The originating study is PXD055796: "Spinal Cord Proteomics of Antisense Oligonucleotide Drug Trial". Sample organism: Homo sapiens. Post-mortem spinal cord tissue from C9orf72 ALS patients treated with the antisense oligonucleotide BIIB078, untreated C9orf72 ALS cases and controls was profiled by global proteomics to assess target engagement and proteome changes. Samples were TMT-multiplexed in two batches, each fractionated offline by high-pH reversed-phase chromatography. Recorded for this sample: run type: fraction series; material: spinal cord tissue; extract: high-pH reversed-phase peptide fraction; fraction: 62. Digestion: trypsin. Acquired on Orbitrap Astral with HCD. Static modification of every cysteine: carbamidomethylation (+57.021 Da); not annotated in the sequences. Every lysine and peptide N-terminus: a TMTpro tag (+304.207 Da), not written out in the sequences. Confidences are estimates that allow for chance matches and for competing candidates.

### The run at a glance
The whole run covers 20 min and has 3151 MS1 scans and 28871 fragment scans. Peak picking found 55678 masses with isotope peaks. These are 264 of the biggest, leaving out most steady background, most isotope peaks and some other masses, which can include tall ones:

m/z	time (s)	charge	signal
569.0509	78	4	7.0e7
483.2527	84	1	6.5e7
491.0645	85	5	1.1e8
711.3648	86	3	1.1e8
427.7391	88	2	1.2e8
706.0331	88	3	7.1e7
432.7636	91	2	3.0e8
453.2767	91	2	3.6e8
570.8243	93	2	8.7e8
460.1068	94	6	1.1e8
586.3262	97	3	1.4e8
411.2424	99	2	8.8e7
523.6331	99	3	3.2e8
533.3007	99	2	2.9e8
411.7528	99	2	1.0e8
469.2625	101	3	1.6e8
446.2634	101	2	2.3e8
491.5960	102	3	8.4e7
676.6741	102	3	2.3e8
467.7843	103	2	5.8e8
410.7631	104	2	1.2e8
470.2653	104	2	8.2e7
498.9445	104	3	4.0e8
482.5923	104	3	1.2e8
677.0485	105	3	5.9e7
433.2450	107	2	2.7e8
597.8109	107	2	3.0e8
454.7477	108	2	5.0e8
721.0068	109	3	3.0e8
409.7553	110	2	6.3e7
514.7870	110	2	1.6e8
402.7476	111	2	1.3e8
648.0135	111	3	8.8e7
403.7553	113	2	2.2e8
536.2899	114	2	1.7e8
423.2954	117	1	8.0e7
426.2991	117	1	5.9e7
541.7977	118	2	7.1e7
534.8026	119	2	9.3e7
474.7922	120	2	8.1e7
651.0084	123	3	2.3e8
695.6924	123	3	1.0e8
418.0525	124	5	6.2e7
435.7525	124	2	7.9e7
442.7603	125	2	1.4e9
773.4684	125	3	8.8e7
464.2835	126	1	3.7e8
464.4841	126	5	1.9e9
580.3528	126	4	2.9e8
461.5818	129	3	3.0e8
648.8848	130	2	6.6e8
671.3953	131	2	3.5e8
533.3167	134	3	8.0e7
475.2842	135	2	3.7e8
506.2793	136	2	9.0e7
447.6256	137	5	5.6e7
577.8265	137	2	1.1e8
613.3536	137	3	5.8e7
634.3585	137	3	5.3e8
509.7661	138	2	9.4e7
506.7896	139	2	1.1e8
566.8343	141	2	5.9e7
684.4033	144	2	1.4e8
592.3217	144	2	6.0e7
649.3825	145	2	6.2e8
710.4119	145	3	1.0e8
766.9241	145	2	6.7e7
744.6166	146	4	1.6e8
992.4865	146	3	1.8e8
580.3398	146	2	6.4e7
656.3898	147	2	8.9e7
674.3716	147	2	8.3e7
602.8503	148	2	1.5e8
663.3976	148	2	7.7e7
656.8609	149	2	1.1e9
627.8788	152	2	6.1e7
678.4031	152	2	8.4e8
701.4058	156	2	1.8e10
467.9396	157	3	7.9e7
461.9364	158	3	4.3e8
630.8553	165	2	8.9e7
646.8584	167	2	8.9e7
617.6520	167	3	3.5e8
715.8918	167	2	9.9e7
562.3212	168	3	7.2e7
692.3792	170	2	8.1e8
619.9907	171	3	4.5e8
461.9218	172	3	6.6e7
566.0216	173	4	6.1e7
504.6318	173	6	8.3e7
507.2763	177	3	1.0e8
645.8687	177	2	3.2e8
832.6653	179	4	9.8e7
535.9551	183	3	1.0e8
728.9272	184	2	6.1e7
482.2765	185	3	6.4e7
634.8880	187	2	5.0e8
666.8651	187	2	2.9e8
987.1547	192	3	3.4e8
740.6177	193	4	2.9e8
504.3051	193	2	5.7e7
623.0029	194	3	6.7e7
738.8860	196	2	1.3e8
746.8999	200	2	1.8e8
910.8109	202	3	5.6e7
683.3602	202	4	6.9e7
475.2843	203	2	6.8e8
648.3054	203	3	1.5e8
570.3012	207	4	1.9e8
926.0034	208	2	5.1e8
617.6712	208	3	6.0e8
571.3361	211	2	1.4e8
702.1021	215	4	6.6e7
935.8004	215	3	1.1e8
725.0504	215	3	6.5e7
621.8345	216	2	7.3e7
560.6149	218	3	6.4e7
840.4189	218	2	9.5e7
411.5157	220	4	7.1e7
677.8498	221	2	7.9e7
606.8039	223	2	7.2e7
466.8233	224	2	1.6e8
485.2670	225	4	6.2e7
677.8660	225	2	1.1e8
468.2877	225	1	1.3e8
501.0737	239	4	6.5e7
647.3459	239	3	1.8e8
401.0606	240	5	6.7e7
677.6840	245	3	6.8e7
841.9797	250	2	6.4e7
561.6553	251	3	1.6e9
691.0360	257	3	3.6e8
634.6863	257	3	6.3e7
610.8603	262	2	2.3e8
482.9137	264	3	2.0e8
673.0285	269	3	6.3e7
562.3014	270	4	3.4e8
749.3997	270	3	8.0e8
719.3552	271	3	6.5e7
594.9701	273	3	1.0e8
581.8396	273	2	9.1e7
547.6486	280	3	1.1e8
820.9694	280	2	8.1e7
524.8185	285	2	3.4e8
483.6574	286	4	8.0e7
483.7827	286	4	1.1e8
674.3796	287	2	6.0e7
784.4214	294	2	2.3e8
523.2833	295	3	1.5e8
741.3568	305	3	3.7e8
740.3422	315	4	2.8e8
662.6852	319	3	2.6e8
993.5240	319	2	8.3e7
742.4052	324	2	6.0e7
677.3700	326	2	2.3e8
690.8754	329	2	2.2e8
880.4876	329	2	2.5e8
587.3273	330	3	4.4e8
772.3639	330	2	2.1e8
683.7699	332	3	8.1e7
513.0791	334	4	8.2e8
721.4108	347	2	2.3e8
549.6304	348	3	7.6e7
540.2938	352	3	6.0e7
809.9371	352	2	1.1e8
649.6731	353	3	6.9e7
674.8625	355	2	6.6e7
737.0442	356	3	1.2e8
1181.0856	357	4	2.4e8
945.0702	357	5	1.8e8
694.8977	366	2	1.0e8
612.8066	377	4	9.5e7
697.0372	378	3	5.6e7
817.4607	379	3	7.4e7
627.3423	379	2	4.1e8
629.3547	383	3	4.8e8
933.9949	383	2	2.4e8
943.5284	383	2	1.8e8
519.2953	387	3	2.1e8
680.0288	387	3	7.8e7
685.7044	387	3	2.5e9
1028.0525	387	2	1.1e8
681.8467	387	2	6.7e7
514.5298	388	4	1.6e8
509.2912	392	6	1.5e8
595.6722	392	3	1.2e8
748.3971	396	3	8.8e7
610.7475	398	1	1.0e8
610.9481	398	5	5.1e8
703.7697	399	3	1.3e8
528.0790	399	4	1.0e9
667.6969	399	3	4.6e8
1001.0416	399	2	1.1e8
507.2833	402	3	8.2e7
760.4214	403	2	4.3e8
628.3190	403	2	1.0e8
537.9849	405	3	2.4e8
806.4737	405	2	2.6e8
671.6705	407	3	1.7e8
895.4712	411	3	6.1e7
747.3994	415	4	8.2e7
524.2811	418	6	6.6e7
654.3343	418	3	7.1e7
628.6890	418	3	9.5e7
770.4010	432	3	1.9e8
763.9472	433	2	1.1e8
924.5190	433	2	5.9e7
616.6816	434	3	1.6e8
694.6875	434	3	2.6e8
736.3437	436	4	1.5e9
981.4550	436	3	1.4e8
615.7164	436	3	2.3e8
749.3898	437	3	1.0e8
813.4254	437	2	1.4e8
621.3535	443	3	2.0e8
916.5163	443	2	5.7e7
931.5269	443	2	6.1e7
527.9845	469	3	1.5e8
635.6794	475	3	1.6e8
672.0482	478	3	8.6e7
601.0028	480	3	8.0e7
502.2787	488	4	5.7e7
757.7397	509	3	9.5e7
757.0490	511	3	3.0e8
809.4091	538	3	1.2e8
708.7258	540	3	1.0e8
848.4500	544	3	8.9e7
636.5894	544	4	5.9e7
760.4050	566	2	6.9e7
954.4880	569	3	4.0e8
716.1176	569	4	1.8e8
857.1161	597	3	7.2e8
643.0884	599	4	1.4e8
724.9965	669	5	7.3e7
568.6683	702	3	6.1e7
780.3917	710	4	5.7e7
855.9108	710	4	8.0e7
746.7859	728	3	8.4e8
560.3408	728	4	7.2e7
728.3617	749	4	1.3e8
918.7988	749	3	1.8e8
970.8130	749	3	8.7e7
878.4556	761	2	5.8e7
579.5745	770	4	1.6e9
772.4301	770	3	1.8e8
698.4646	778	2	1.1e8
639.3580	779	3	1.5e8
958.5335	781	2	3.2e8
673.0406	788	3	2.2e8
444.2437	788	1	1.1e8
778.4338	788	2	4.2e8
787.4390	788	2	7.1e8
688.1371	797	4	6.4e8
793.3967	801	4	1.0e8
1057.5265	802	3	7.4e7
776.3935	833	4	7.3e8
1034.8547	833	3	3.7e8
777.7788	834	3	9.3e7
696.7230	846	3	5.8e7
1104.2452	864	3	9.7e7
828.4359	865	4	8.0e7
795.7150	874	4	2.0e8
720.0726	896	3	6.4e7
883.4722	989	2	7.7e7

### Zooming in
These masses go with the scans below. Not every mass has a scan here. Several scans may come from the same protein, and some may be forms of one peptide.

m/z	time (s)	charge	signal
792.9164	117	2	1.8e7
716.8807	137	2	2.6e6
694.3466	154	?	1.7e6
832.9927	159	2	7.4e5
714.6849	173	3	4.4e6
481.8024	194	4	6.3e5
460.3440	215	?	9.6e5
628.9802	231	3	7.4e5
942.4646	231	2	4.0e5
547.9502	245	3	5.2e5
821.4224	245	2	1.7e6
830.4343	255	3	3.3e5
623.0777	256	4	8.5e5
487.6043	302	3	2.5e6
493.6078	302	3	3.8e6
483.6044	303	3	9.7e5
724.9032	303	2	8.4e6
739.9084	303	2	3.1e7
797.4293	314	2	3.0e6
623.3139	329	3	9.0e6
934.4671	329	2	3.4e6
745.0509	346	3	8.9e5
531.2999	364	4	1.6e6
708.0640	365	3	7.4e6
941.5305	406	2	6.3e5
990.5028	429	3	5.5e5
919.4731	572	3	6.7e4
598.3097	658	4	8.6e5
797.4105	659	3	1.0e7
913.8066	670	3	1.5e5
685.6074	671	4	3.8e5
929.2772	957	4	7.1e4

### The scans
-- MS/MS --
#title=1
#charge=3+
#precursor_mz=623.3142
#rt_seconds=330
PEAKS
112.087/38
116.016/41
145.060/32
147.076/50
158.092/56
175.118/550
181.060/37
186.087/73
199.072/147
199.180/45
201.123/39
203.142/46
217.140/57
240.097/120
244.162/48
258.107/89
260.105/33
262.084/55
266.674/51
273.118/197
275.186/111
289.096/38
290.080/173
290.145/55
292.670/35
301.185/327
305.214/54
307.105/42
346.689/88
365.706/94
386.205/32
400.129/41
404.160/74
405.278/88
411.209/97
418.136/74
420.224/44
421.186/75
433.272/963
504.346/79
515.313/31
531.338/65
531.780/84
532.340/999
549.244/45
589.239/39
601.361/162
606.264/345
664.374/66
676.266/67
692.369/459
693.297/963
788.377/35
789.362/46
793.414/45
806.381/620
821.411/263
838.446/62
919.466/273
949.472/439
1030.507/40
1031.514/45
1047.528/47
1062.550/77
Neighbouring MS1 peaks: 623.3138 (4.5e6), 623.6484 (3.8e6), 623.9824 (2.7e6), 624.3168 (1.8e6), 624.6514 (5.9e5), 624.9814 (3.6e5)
Peak identities:
ion	m/z
imm. R-NH3	112.087
SG internal	145.060
y1-NH3	158.092
y1	175.118
GQ internal	186.087
IS internal	201.123
EQ-H2O internal	240.097
EQ internal	258.107
VC internal	260.105
CE-CO internal	262.084
y2-NH3	273.118
CE internal	290.080
y2	290.145
tag ion	305.214
ISGQ internal	386.205
CEQ-H2O internal	400.129
y3-NH3	404.160
a1	405.278
CEQ internal	418.136
y3	421.186
b1	433.272
a2	504.346
b2-NH3	515.313
b2	532.340
y4	549.244
y5-NH3	589.239
y5	606.264
a3	664.374
y6-NH3	676.266
b3	692.369
y6	693.297
y7-H2O	788.377
y7-NH3	789.362
a4	793.414
y7	806.381
b4	821.411
y8	919.466
b5	949.472
y9	1047.528
b6	1062.550
Potential peptides:
1. QVCEQLISGQMN[Deamidated]R [0.99]
Source protein: Collagen alpha-1(XII) chain (COL12A1, Q99715)

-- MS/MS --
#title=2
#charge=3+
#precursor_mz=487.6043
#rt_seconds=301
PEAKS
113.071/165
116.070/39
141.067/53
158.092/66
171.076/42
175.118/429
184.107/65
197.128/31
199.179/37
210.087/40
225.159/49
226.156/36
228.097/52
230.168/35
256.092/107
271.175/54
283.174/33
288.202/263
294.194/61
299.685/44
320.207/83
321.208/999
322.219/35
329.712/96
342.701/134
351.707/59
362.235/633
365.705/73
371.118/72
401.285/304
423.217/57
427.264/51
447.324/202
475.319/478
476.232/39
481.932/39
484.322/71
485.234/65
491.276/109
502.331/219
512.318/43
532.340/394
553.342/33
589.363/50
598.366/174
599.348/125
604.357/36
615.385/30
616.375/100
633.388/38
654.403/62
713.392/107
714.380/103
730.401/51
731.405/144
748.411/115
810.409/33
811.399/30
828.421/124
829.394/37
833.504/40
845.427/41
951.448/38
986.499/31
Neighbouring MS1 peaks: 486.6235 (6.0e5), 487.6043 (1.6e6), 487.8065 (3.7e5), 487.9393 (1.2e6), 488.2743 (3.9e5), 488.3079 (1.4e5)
Peak identities:
ion	m/z
y1-NH3	158.092
y1	175.118
GTD[Dehydrated] internal	256.092
y2-NH3	271.175
y2	288.202
y5-H2O++	299.685
b1	362.235
GTD[Dehydrated]D internal	371.118
y3	401.285
a2	447.324
b2	475.319
precursor-NH3+++	481.932
y4-H2O	484.322
y9-NH3++	485.234
y4	502.331
b3	532.340
y5-H2O	598.366
y5-NH3	599.348
b4-H2O	615.385
y5	616.375
b4	633.388
y6-H2O	713.392
y6-NH3	714.380
b5	730.401
y6	731.405
y7-H2O	810.409
y7-NH3	811.399
y7	828.421
b6	845.427
y9	986.499
Potential peptides:
1. GLGTD[Dehydrated]DNTLIR [0.85]
2. none of these [0.15]
Source protein: Annexin A4 (ANXA4, P09525)

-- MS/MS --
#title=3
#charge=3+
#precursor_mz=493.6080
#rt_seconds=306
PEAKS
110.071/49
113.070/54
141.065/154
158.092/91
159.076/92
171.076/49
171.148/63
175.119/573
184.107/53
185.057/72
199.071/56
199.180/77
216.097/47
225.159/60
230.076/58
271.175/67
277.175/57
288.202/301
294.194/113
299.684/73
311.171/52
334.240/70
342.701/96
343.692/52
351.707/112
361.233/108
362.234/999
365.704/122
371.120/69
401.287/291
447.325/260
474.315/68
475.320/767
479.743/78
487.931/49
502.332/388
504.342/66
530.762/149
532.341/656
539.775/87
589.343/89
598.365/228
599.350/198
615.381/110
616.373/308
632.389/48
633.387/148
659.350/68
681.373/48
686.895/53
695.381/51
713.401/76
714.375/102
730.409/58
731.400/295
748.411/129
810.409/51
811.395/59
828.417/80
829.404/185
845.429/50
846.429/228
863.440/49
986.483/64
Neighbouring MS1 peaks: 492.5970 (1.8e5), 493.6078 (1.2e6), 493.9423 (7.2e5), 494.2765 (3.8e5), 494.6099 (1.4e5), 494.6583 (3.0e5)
Compared with scan 2, the neutral mass is about 18.01 Da heavier. The peaks in common include scan 2's b3, b4, y1, y2, y3, y4, y5 and y6. Shifted by that mass: that scan's b5 to 748.411, b6 to 863.440, y7 to 846.429.
Peak identities:
ion	m/z
GT-H2O internal	141.065
y1-NH3	158.092
GT internal	159.076
y1	175.119
NT internal	216.097
DN internal	230.076
y2-NH3	271.175
y2	288.202
y5-H2O++	299.684
a1	334.240
b1	362.234
y3	401.287
a2	447.325
b2	475.320
precursor-NH3+++	487.931
y4	502.332
a3	504.342
b3	532.341
y5-H2O	598.365
y5-NH3	599.350
b4-H2O	615.381
y5	616.373
b4	633.387
y6-H2O	713.401
y6-NH3	714.375
b5-H2O	730.409
y6	731.400
b5	748.411
y7-H2O	828.417
y7-NH3	829.404
b6-H2O	845.429
y7	846.429
b6	863.440
y9-H2O	986.483
Potential peptides:
1. GLGTDDNTLIR [0.99]
Source protein: Annexin A4 (ANXA4, P09525)

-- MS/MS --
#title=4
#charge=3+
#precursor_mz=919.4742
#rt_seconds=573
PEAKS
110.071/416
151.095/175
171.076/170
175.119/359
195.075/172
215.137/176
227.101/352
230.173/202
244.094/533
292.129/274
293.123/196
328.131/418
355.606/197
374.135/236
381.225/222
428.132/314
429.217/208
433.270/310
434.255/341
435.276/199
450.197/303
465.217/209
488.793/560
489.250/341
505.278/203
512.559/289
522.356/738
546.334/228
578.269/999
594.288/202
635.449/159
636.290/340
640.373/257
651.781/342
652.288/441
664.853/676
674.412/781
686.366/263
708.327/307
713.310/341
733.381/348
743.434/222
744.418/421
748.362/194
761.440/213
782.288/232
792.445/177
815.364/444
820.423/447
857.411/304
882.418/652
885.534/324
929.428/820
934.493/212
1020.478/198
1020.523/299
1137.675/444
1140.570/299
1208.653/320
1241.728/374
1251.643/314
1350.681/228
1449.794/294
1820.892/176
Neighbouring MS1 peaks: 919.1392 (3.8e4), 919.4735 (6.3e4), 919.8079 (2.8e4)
Peak identities:
ion	m/z
imm. H	110.071
PEM[Oxidation] internal	374.135
b1	434.255
b5++	465.217
y2	522.356
b7++	578.269
y3	635.449
b8++	651.781
b8++ isotope	652.288
b9++	708.327
y11-NH3++	792.445
b11++	815.364
y5	885.534
b5	929.428
y8	1241.728
Potential peptides:
1. EHENDPEM[Oxidation]LVDLQYSLAK via the M+1 peak [0.98]
Source protein: Dedicator of cytokinesis protein 9 (DOCK9, Q9BZ29)

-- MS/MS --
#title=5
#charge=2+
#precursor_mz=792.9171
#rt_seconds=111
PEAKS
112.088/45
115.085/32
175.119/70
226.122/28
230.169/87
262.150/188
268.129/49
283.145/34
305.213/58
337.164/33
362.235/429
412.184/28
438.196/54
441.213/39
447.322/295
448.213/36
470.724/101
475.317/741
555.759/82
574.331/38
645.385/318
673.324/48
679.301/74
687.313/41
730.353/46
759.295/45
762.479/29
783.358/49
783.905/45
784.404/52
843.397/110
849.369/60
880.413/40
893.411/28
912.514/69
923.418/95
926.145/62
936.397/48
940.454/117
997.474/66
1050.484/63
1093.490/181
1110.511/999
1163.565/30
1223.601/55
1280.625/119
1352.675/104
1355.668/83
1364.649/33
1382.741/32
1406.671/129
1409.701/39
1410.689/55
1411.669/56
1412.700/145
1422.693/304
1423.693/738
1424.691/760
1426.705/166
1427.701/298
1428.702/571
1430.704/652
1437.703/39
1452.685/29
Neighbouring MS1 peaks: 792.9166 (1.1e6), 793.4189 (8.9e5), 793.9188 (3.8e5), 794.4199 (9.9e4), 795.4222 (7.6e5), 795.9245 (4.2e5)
Peak identities:
ion	m/z
imm. R-NH3	112.088
y1	175.119
y2	262.150
P[Oxidation]GP internal	268.129
tag ion	305.213
y6++	337.164
b1	362.235
PQGE internal	412.184
P[Oxidation]GPP[Oxidation]G internal	438.196
a2	447.322
y4	448.213
y9++	470.724
b2	475.317
y11++	555.759
b4	645.385
y6	673.324
y7	730.353
precursor-H2O++	783.905
precursor-NH3++	784.404
y8	843.397
b7	912.514
y9-NH3	923.418
y9	940.454
y10	997.474
y11-NH3	1093.490
y11	1110.511
y12	1223.601
Potential peptides:
1. GLP[Oxidation]GPP[Oxidation]GPQGESR [0.75]
2. none of these [0.25]
Source protein: Collagen alpha-1(XII) chain (COL12A1, Q99715), if the peptide is right

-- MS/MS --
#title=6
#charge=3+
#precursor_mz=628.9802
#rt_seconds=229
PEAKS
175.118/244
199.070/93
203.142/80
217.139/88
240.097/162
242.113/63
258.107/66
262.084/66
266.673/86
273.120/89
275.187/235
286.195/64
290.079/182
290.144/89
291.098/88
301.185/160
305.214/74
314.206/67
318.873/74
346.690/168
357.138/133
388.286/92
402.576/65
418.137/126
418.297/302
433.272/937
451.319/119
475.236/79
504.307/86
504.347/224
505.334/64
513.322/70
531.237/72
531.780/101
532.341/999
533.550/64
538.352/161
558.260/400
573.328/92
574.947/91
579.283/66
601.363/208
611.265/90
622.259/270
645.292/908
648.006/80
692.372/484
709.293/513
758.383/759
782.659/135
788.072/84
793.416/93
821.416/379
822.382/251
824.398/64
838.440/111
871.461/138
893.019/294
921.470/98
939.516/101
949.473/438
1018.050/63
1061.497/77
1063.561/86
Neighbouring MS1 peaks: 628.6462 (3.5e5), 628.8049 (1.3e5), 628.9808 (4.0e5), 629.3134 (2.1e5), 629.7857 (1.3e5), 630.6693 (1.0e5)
Peak identities:
ion	m/z
y1	175.118
y2-NH3	273.120
y2	290.144
tag ion	305.214
LIS internal	314.206
CEQ internal	418.137
b1	433.272
a2	504.347
b2	532.341
y5-CH4SO	558.260
y5	622.259
y6-CH4SO	645.292
b3	692.372
y6	709.293
y7-CH4SO	758.383
a4	793.416
b4	821.416
y7	822.382
y8-CH4SO	871.461
b5	949.473
Potential peptides:
1. QVCEQLISGQM[Oxidation]N[Deamidated]R via the M+1 peak [0.90]
Source protein: Collagen alpha-1(XII) chain (COL12A1, Q99715)

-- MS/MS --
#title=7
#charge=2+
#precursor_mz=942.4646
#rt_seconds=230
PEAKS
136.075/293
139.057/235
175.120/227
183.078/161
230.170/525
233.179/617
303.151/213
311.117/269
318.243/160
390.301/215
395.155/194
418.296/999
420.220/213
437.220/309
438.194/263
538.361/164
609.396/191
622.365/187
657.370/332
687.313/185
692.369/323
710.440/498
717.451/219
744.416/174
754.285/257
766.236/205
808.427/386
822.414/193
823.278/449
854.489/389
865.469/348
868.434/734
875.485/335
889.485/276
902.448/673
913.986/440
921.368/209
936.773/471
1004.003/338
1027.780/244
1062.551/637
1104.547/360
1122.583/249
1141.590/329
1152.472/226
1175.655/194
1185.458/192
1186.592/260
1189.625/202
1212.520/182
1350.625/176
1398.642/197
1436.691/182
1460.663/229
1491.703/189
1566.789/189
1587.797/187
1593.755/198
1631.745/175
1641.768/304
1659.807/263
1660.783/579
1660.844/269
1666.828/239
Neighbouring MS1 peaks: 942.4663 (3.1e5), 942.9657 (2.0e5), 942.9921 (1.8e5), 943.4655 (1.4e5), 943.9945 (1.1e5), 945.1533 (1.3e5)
Peak identities: no ion series assigned
Potential peptides: no confident match

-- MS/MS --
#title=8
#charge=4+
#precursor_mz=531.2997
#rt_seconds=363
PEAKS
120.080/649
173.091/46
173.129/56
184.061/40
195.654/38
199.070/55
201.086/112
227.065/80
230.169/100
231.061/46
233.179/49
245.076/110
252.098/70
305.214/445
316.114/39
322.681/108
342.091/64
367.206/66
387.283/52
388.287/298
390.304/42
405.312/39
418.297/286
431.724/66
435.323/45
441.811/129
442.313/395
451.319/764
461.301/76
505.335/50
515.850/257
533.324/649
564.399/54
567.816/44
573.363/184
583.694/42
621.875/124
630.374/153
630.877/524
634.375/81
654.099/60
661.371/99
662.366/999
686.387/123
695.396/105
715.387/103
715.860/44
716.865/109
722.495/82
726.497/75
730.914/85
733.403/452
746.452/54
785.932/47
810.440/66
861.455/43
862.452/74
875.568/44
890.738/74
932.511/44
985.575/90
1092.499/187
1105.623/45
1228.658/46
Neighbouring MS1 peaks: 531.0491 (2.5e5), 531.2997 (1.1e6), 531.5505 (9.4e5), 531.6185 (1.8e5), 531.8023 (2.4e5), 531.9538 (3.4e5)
Peak identities:
ion	m/z
imm. F	120.080
EA-CO internal	173.091
EA internal	201.086
DE-H2O internal	227.065
DD internal	231.061
DE internal	245.076
tag ion	305.214
DEA internal	316.114
a1	390.304
b1	418.297
y2++	442.313
y1	451.319
a2	505.335
y3++	515.850
b2	533.324
y4++	573.363
y5-H2O++	621.875
y5++	630.877
a3	634.375
b3	662.366
y6-H2O++	686.387
y6++	695.396
b4-H2O	715.387
y7++	730.914
b4	733.403
b5	862.452
b7	1092.499
Potential peptides:
1. LDEAEDDFKK [0.99]
Source protein: DnaJ homolog subfamily C member 3 (DNAJC3, Q13217)

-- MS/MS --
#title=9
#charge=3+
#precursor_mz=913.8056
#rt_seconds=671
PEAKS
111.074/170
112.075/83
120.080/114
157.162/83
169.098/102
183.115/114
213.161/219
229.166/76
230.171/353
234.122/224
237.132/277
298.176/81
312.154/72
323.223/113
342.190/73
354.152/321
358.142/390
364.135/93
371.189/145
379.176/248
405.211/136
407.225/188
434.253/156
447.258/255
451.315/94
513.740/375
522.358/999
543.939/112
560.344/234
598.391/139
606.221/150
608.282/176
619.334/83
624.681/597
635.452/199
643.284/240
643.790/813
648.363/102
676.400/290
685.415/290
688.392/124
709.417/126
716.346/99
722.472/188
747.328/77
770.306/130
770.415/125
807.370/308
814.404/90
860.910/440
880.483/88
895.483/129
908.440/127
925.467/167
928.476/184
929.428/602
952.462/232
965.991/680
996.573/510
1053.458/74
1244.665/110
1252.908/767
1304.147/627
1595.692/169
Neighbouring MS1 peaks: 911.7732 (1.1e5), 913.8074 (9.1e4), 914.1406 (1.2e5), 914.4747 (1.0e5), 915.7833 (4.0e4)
Peak identities:
ion	m/z
PEM internal	358.142
LQY internal	405.211
b1	434.253
y1	451.315
b6++	513.740
y2	522.358
y3	635.452
b8++	643.790
y4	722.472
b11++	807.370
b4	814.404
b5	929.428
y6-NH3	996.573
Potential peptides:
1. EHENDPEMLVDLQYSLAK [0.99]
Source protein: Dedicator of cytokinesis protein 9 (DOCK9, Q9BZ29)

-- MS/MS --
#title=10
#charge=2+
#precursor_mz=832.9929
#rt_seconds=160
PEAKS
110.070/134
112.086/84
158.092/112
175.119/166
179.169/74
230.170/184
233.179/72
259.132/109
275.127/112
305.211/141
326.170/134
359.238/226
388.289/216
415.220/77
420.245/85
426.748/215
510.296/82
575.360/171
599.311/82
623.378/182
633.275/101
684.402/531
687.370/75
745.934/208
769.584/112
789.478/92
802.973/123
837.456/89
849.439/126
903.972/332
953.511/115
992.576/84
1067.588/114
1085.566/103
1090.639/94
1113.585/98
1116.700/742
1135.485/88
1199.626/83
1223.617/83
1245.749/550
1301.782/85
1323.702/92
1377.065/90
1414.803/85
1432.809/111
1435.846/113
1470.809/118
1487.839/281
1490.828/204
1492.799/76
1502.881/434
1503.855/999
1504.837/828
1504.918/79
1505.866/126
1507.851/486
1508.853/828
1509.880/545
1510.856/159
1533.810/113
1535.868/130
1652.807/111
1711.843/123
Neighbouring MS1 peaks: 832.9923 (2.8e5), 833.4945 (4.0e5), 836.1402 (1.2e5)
Peak identities:
ion	m/z
imm. R-NH3	112.086
y1-NH3	158.092
y1	175.119
tag ion	305.211
PVE internal	326.170
y3	359.238
b1	420.245
y8++	623.378
y6	684.402
b8++	745.934
y7	1116.700
y8	1245.749
Potential peptides:
1. DEKPVEAIR [0.95]
Source protein: DnaJ homolog subfamily C member 3 (DNAJC3, Q13217)

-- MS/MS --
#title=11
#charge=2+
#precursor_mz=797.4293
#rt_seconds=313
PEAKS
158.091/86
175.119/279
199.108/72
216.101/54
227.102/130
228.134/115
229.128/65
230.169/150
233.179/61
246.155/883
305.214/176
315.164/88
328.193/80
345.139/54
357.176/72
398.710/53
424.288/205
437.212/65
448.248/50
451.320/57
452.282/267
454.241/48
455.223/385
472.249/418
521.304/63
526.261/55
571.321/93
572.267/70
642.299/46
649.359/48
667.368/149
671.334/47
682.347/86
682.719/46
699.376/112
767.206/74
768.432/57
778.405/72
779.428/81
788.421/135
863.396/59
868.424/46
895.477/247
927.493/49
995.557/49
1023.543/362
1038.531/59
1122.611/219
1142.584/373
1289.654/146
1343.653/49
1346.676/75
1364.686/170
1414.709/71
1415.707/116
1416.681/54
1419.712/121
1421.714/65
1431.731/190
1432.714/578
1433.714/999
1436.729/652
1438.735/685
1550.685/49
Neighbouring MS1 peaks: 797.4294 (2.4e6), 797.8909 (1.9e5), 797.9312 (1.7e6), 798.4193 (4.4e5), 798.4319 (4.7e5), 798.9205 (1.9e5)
Peak identities:
ion	m/z
y1-NH3	158.091
y1	175.119
PE-CO internal	199.108
PE internal	227.102
VQ internal	228.134
y2-NH3	229.128
y2	246.155
tag ion	305.214
SQE internal	345.139
QEV internal	357.176
a1	424.288
b1	452.282
y4-H2O	454.241
y4-NH3	455.223
y4	472.249
b2-H2O	521.304
y5	571.321
b3-H2O	649.359
b3	667.368
y6-NH3	682.347
y6	699.376
b4-H2O	778.405
precursor-H2O++	788.421
b5	895.477
y8	927.493
b6	1023.543
y9-NH3	1038.531
b7	1122.611
y10	1142.584
Potential peptides:
1. FSQEVQVPEAR [0.99]
Source protein: Ribonucleoside-diphosphate reductase subunit M2 B (RRM2B, Q7LG56)

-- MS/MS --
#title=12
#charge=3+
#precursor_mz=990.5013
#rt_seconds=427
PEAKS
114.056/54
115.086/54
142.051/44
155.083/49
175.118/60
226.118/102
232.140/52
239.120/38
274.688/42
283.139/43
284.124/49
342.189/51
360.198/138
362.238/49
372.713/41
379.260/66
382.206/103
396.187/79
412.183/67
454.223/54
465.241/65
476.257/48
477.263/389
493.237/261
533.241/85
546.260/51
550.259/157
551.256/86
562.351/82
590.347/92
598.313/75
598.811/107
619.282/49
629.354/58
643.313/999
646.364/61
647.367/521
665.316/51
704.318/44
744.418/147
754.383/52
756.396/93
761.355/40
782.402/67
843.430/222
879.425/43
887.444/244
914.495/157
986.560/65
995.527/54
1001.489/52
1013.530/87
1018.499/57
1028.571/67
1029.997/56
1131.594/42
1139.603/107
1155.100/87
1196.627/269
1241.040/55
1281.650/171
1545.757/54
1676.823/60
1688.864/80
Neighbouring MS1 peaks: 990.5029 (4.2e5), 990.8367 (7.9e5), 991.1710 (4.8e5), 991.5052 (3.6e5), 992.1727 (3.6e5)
Peak identities:
ion	m/z
GP internal	155.083
y1	175.118
PQ internal	226.118
y2	232.140
GPQ internal	283.139
PGE internal	284.124
y3-H2O	342.189
y3	360.198
b1	362.238
PNGL internal	382.206
P[Oxidation]GPQ internal	396.187
PGEQ internal	412.183
b2	477.263
PP[Oxidation]GPQ internal	493.237
y5	546.260
PP[Oxidation]GPQG internal	550.259
PQGPNG internal	551.256
a3	562.351
b3	590.347
b4-H2O	629.354
y6	643.313
b4	647.367
b5	744.418
y7	756.396
y16++	782.402
y8	843.430
y18++	887.444
b7	914.495
y10-H2O	995.527
y10	1013.530
b9	1139.603
b10	1196.627
y13	1281.650
y16-H2O	1545.757
y17	1676.823
b15	1688.864
Potential peptides:
1. GDIGPP[Oxidation]GPQGPP[Oxidation]GPQGPNGLSIPGEQGR [0.70]
2. none of these [0.30]
Source protein: Collagen alpha-1(XII) chain (COL12A1, Q99715), if the peptide is right

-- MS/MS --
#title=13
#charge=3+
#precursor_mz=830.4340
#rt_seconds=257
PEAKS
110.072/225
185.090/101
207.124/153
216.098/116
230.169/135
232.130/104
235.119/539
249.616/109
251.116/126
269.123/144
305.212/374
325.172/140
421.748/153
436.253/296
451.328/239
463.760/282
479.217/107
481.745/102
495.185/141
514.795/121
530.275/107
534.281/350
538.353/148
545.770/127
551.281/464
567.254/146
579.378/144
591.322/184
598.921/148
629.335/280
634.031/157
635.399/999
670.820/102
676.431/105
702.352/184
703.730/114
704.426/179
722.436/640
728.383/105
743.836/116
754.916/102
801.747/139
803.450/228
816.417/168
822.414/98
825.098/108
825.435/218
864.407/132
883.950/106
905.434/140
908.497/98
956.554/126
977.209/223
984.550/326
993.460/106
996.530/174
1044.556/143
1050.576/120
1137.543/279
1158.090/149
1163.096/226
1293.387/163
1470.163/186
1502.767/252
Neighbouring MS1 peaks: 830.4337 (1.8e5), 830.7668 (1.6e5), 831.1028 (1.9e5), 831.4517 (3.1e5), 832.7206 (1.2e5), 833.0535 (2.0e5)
Peak identities:
ion	m/z
imm. H	110.072
tag ion	305.212
b1	436.253
y1	451.328
y2	538.353
b2	551.281
y3	635.399
y4-H2O	704.426
y4	722.436
b5	864.407
y6	956.554
b6	993.460
Potential peptides:
1. MDPESERALQ[Deamidated]APHSPSK [0.80]
2. MDPESERALQAPHSPSK via the M+1 peak [0.10]
Either deamidation, or the instrument picked a heavier isotope.
Source protein: Pre-B-cell leukemia transcription factor-interacting protein 1 (PBXIP1, Q96AQ6)

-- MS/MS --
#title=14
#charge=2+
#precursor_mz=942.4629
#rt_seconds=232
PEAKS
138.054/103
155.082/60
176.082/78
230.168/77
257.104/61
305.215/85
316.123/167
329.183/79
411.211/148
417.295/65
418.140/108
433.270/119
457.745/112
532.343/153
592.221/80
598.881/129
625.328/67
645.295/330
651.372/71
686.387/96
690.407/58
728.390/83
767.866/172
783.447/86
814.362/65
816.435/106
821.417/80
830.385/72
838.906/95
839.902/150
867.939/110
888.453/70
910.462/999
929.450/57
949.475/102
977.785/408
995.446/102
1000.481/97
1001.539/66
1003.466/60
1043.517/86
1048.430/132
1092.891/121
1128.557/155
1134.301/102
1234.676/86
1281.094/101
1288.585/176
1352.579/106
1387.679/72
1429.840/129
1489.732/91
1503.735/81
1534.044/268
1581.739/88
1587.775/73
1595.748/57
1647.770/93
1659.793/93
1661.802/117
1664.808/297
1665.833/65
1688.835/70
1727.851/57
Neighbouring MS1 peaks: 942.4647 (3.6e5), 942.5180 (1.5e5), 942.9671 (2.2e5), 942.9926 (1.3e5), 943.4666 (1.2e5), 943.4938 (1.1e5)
Peak identities:
ion	m/z
tag ion	305.215
b1	433.270
b2	532.343
y6-CH4SO	645.295
b4	821.417
b5	949.475
Potential peptides:
1. QVCEQLISGQM[Oxidation]N[Deamidated]R [0.25]
2. QVCEQLISGQ[Deamidated]M[Oxidation]NR [0.10]
3. none of these [0.65]
The site of the modification is ambiguous.
Source protein: Collagen alpha-1(XII) chain (COL12A1, Q99715), if the peptide is right

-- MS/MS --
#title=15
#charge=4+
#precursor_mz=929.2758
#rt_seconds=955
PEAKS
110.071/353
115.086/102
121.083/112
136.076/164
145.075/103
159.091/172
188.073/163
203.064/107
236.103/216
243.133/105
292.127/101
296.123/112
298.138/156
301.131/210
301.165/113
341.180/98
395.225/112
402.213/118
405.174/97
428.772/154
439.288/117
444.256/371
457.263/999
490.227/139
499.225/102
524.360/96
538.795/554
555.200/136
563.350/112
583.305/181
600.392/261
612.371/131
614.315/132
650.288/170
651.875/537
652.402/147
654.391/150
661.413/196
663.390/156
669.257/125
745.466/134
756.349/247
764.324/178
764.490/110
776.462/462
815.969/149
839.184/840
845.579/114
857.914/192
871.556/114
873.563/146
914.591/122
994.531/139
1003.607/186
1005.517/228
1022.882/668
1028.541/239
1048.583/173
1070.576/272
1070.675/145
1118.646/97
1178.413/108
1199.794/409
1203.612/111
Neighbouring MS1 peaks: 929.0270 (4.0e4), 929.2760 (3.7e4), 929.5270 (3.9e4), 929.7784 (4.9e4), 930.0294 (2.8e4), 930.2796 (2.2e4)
Peak identities:
ion	m/z
imm. H	110.071
imm. Y	136.076
imm. W	159.091
y4	444.256
b5++	457.263
b6++	538.795
y8++	600.392
b8++	651.875
y6	654.391
DLK internal	661.413
b3	663.390
PWMNNI internal	756.349
b4	776.462
Potential peptides:
1. QVMLHYLLPWMNNIELVDLKPLPTAR via the M+1 peak [0.85]
2. none of these [0.15]
Source protein: Protein furry homolog-like (FRYL, O94915)

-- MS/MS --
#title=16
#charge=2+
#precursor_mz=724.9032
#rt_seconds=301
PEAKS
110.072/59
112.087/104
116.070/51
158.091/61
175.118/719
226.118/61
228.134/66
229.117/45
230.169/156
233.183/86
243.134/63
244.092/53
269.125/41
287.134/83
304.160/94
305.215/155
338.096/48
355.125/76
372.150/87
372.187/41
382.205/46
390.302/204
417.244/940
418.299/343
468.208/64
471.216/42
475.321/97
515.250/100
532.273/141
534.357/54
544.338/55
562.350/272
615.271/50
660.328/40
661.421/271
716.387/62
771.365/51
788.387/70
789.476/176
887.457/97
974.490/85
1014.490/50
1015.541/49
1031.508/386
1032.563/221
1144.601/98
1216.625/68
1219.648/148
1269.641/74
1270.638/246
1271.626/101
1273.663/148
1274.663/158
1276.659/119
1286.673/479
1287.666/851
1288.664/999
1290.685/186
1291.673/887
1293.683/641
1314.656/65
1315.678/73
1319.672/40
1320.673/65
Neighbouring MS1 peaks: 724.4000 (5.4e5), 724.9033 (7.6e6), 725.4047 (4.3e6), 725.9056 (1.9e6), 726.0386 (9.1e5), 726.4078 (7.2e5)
Peak identities:
ion	m/z
imm. R-NH3	112.087
y1-NH3	158.091
y1	175.118
VQ internal	228.134
DL internal	229.117
LE internal	243.134
QD internal	244.092
y2-NH3	287.134
y2	304.160
tag ion	305.215
QQD internal	372.150
GSVQ internal	372.187
a1	390.302
y3	417.244
b1	418.299
VQQD internal	471.216
b2	475.321
y4-NH3	515.250
y4	532.273
a3	534.357
b3-H2O	544.338
b3	562.350
y5	660.328
b4	661.421
precursor-NH3++	716.387
y6-NH3	771.365
y6	788.387
b5	789.476
y7	887.457
y8	974.490
y9-NH3	1014.490
b7-NH3	1015.541
y9	1031.508
b7	1032.563
Potential peptides:
1. LGSVQQDLER [0.99]
Source protein: Pre-B-cell leukemia transcription factor-interacting protein 1 (PBXIP1, Q96AQ6)

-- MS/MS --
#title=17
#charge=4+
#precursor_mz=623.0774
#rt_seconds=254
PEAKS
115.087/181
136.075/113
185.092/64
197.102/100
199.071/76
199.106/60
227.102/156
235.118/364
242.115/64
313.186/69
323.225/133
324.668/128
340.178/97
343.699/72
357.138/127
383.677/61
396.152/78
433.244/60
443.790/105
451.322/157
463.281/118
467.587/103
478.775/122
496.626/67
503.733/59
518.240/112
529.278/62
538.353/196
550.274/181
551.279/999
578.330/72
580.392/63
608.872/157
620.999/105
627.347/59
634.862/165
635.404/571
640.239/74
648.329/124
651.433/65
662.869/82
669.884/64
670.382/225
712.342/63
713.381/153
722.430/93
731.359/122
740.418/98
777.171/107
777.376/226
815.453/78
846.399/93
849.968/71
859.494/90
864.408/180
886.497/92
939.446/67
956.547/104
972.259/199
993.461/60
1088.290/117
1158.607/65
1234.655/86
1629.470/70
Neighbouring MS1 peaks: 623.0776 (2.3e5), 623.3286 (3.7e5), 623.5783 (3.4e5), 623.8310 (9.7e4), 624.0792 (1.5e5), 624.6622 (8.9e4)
Peak identities:
ion	m/z
SP internal	185.092
PE-CO internal	199.106
PE internal	227.102
PH internal	235.118
ALQ internal	313.186
y1	451.322
y6++	478.775
y2	538.353
b2	551.279
y8++	578.330
y9++	634.862
y3	635.404
b3	648.329
y10++	670.382
y4	722.430
b10++	731.359
b4	777.376
b5-H2O	846.399
y5	859.494
b5	864.408
y6	956.547
b6	993.461
Potential peptides:
1. MDPESERALQAPHSPSK via the M+1 peak [0.60]
2. MDPESERALQ[Deamidated]APHSPSK [0.30]
Either deamidation, or the instrument picked a heavier isotope.
Source protein: Pre-B-cell leukemia transcription factor-interacting protein 1 (PBXIP1, Q96AQ6)

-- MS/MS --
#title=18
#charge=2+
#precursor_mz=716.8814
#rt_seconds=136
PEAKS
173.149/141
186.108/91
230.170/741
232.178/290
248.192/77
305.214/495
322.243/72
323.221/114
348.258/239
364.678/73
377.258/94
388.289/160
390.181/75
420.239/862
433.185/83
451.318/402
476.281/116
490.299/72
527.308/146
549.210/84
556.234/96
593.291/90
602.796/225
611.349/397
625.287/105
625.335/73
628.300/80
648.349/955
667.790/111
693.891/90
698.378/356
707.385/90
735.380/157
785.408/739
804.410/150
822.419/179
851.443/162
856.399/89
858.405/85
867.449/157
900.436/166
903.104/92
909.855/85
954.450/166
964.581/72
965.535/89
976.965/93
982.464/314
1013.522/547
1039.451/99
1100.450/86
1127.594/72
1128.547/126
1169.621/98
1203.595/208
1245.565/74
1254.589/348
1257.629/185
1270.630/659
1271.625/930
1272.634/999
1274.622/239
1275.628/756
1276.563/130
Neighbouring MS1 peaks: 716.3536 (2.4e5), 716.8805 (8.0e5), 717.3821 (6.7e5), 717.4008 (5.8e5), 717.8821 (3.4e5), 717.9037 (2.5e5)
Peak identities:
ion	m/z
tag ion	305.214
b1	420.239
y1	451.318
y2	611.349
b3	648.349
y3	698.378
a4	707.385
b4	735.380
y4	785.408
b5-H2O	804.410
b5	822.419
y5	900.436
y6	1013.522
Potential peptides:
1. DLDSSCK [0.99]
Source protein: Stress-induced-phosphoprotein 1 (STIP1, P31948)

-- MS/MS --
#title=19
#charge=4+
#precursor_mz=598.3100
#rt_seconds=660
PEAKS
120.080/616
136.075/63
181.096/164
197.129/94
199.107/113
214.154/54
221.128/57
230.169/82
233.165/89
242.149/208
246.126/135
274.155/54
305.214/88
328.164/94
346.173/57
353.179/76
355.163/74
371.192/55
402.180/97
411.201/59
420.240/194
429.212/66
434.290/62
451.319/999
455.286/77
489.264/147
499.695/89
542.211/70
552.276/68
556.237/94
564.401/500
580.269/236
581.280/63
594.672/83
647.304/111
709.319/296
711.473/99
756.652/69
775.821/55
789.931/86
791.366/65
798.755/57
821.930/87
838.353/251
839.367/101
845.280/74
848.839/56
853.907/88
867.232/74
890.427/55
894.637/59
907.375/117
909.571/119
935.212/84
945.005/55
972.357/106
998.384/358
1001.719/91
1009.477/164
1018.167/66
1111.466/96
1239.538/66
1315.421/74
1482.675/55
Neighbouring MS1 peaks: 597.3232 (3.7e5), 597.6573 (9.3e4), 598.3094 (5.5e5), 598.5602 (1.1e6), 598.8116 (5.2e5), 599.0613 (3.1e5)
Peak identities:
ion	m/z
imm. F	120.080
PT-H2O internal	181.096
PT internal	199.107
IQ-CO internal	214.154
IQ internal	242.149
tag ion	305.214
PTF-H2O internal	328.164
PTF internal	346.173
QLE-H2O internal	353.179
QLE internal	371.192
CIQ internal	402.180
b1	420.240
y1-NH3	434.290
y1	451.319
y5++	455.286
a2	552.276
y2	564.401
b2	580.269
b3	709.319
y3	711.473
b4	838.353
y5	909.571
b5	998.384
b6	1111.466
b7	1239.538
Potential peptides:
1. DCEECIQLEPTFIK [0.99]
Source protein: Stress-induced-phosphoprotein 1 (STIP1, P31948)

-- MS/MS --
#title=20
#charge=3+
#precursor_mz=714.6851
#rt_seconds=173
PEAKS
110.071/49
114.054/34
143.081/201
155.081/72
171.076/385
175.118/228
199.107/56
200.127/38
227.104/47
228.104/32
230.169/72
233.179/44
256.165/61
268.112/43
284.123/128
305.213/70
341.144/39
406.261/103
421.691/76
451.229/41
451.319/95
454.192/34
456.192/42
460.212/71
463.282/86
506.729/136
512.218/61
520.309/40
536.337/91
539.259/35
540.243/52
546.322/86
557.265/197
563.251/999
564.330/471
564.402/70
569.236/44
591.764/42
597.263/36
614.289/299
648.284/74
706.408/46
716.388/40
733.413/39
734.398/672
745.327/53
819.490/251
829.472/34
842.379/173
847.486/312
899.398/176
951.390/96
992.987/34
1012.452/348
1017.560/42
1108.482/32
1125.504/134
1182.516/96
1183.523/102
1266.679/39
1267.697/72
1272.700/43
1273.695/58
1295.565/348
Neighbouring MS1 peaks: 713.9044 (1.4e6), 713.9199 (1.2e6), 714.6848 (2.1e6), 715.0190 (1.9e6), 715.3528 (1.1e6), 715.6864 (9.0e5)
Peak identities:
ion	m/z
P[Oxidation]G-CO internal	143.081
GP internal	155.081
P[Oxidation]G internal	171.076
y1	175.118
P[Oxidation]P[Oxidation]-CO internal	199.107
P[Oxidation]P[Oxidation] internal	227.104
P[Oxidation]GP[Oxidation] internal	284.123
tag ion	305.213
GP[Oxidation]P[Oxidation]G internal	341.144
b1	406.261
y8++	421.691
P[Oxidation]GP[Oxidation]P[Oxidation]G internal	454.192
P[Oxidation]GPMG internal	456.192
y4	460.212
b2	463.282
y10++	506.729
P[Oxidation]P[Oxidation]GPM internal	512.218
a3	536.337
y5-H2O	539.259
y5-NH3	540.243
b3-H2O	546.322
y5	557.265
y11++	563.251
b3	564.330
P[Oxidation]P[Oxidation]GPMG internal	569.236
y12++	591.764
y6-NH3	597.263
y6	614.289
y13++	648.284
a5	706.408
b5-H2O	716.388
b5	734.398
y7	745.327
a6	819.490
b6-H2O	829.472
y8	842.379
b6	847.486
y9	899.398
y10	1012.452
b8	1017.560
y11	1125.504
y12	1182.516
y12 isotope	1183.523
y13	1295.565
Potential peptides:
1. TGTP[Oxidation]GLP[Oxidation]GP[Oxidation]P[Oxidation]GPMGPP[Oxidation]GDR [0.75]
2. none of these [0.25]
Source protein: Collagen alpha-1(XII) chain (COL12A1, Q99715), if the peptide is right

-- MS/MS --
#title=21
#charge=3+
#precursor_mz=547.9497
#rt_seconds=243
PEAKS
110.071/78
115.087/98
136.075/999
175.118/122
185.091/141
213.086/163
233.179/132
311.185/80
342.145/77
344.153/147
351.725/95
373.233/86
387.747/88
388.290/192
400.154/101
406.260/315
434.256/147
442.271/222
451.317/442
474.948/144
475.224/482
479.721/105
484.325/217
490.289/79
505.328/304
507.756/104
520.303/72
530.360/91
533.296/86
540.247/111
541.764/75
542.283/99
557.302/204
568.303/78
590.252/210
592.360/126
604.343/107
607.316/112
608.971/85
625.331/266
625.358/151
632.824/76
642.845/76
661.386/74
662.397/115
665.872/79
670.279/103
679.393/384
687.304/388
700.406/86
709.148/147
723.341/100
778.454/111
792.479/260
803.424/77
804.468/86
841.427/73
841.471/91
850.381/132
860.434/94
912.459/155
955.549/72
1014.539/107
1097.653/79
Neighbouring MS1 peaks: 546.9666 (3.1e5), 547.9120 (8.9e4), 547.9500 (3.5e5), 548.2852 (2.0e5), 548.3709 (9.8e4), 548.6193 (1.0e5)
Peak identities:
ion	m/z
imm. Y	136.075
y1	175.118
PD-CO internal	185.091
PD internal	213.086
y7++	344.153
b1	406.260
y5	475.224
b2	505.328
y6	590.252
b3	592.360
b4-H2O	661.386
y7-NH3	670.279
b4	679.393
y7	687.304
b5	792.479
Potential peptides:
1. TVSSLYPDGEGGR [0.99]
Source protein: Collagen alpha-1(XII) chain (COL12A1, Q99715)

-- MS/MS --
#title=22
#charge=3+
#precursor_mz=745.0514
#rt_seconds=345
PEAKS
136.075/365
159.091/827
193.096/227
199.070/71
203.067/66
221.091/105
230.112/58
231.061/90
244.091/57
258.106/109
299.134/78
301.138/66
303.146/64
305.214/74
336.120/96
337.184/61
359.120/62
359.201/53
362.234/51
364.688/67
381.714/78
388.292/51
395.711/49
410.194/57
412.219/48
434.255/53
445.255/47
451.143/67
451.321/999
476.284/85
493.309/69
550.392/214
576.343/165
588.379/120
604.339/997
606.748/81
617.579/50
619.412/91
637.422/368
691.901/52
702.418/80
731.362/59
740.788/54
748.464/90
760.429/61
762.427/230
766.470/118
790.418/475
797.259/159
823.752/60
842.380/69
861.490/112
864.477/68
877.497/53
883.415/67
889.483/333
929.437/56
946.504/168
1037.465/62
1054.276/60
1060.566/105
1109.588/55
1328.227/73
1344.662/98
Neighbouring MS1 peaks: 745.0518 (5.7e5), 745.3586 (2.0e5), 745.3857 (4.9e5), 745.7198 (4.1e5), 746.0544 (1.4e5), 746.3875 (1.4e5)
Peak identities:
ion	m/z
imm. Y	136.075
imm. W	159.091
GY-CO internal	193.096
DD-CO internal	203.067
GY internal	221.091
DD internal	231.061
DQ internal	244.091
tag ion	305.214
GYD internal	336.120
DDQ internal	359.120
b1	362.234
y1	451.321
b2	476.284
y2	550.392
a3	576.343
b3	604.339
y3-H2O	619.412
y3	637.422
y4-H2O	748.464
a4	762.427
y4	766.470
b4	790.418
a5	861.490
y5-NH3	877.497
b5	889.483
b6	946.504
b7	1109.588
y9	1344.662
Potential peptides:
1. GNQWVGYDDQESVK [0.99]
Source protein: Chitinase-3-like protein 1 (CHI3L1, P36222)

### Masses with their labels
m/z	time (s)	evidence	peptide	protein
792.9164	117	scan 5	GLP[Oxidation]GPP[Oxidation]GPQGESR (uncertain)	COL12A1, if the peptide is right
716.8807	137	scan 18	DLDSSCK	STIP1
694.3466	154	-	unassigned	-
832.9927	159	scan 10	DEKPVEAIR	DNAJC3
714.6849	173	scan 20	TGTP[Oxidation]GLP[Oxidation]GP[Oxidation]P[Oxidation]GPMGPP[Oxidation]GDR (uncertain)	COL12A1, if the peptide is right
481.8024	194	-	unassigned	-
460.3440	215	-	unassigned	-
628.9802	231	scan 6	QVCEQLISGQM[Oxidation]N[Deamidated]R via the M+1 peak	COL12A1
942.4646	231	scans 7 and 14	QVCEQLISGQM[Oxidation]N[Deamidated]R (only a guess)	COL12A1, if the peptide is right
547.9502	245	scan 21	TVSSLYPDGEGGR	COL12A1
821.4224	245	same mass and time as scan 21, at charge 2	TVSSLYPDGEGGR	COL12A1
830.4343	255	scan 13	MDPESERALQ[Deamidated]APHSPSK (uncertain)	PBXIP1
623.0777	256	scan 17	MDPESERALQAPHSPSK via the M+1 peak (uncertain)	PBXIP1
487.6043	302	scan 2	GLGTD[Dehydrated]DNTLIR	ANXA4
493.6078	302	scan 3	GLGTDDNTLIR	ANXA4
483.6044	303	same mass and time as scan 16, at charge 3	LGSVQQDLER	PBXIP1
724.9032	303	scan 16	LGSVQQDLER	PBXIP1
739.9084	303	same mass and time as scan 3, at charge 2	GLGTDDNTLIR	ANXA4
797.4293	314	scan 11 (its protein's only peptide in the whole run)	FSQEVQVPEAR	RRM2B (rests on one peptide)
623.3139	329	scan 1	QVCEQLISGQMN[Deamidated]R	COL12A1
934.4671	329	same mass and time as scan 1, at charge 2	QVCEQLISGQMN[Deamidated]R	COL12A1
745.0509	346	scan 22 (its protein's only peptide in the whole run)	GNQWVGYDDQESVK	CHI3L1 (rests on one peptide)
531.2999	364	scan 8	LDEAEDDFKK	DNAJC3
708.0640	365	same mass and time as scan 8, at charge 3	LDEAEDDFKK	DNAJC3
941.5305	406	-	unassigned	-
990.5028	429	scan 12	GDIGPP[Oxidation]GPQGPP[Oxidation]GPQGPNGLSIPGEQGR (uncertain)	COL12A1, if the peptide is right
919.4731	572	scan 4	EHENDPEM[Oxidation]LVDLQYSLAK via the M+1 peak	DOCK9
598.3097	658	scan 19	DCEECIQLEPTFIK	STIP1
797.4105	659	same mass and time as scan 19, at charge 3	DCEECIQLEPTFIK	STIP1
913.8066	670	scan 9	EHENDPEMLVDLQYSLAK	DOCK9
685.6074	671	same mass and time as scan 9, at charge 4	EHENDPEMLVDLQYSLAK	DOCK9
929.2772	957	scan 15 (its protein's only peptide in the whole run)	QVMLHYLLPWMNNIELVDLKPLPTAR via the M+1 peak	FRYL (rests on one peptide)

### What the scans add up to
- Scans 1, 6 and 21: 2 peptides of Collagen alpha-1(XII) chain (COL12A1, Q99715). These scans cover residues 1822-1834 and 2910-2922 of its 3063 residues. Scans 5, 12, 14 and 20 may belong here too.
- Scans 8 and 10: 2 peptides of DnaJ homolog subfamily C member 3 (DNAJC3, Q13217). These scans cover residues 121-130 and 319-327 of its 504 residues.
- Scans 13, 16 and 17: 2 peptides of Pre-B-cell leukemia transcription factor-interacting protein 1 (PBXIP1, Q96AQ6). These scans cover residues 30-46 and 405-414 of its 731 residues.
- Scans 18 and 19: 2 peptides of Stress-induced-phosphoprotein 1 (STIP1, P31948). These scans cover residues 416-429 and 456-462 of its 543 residues.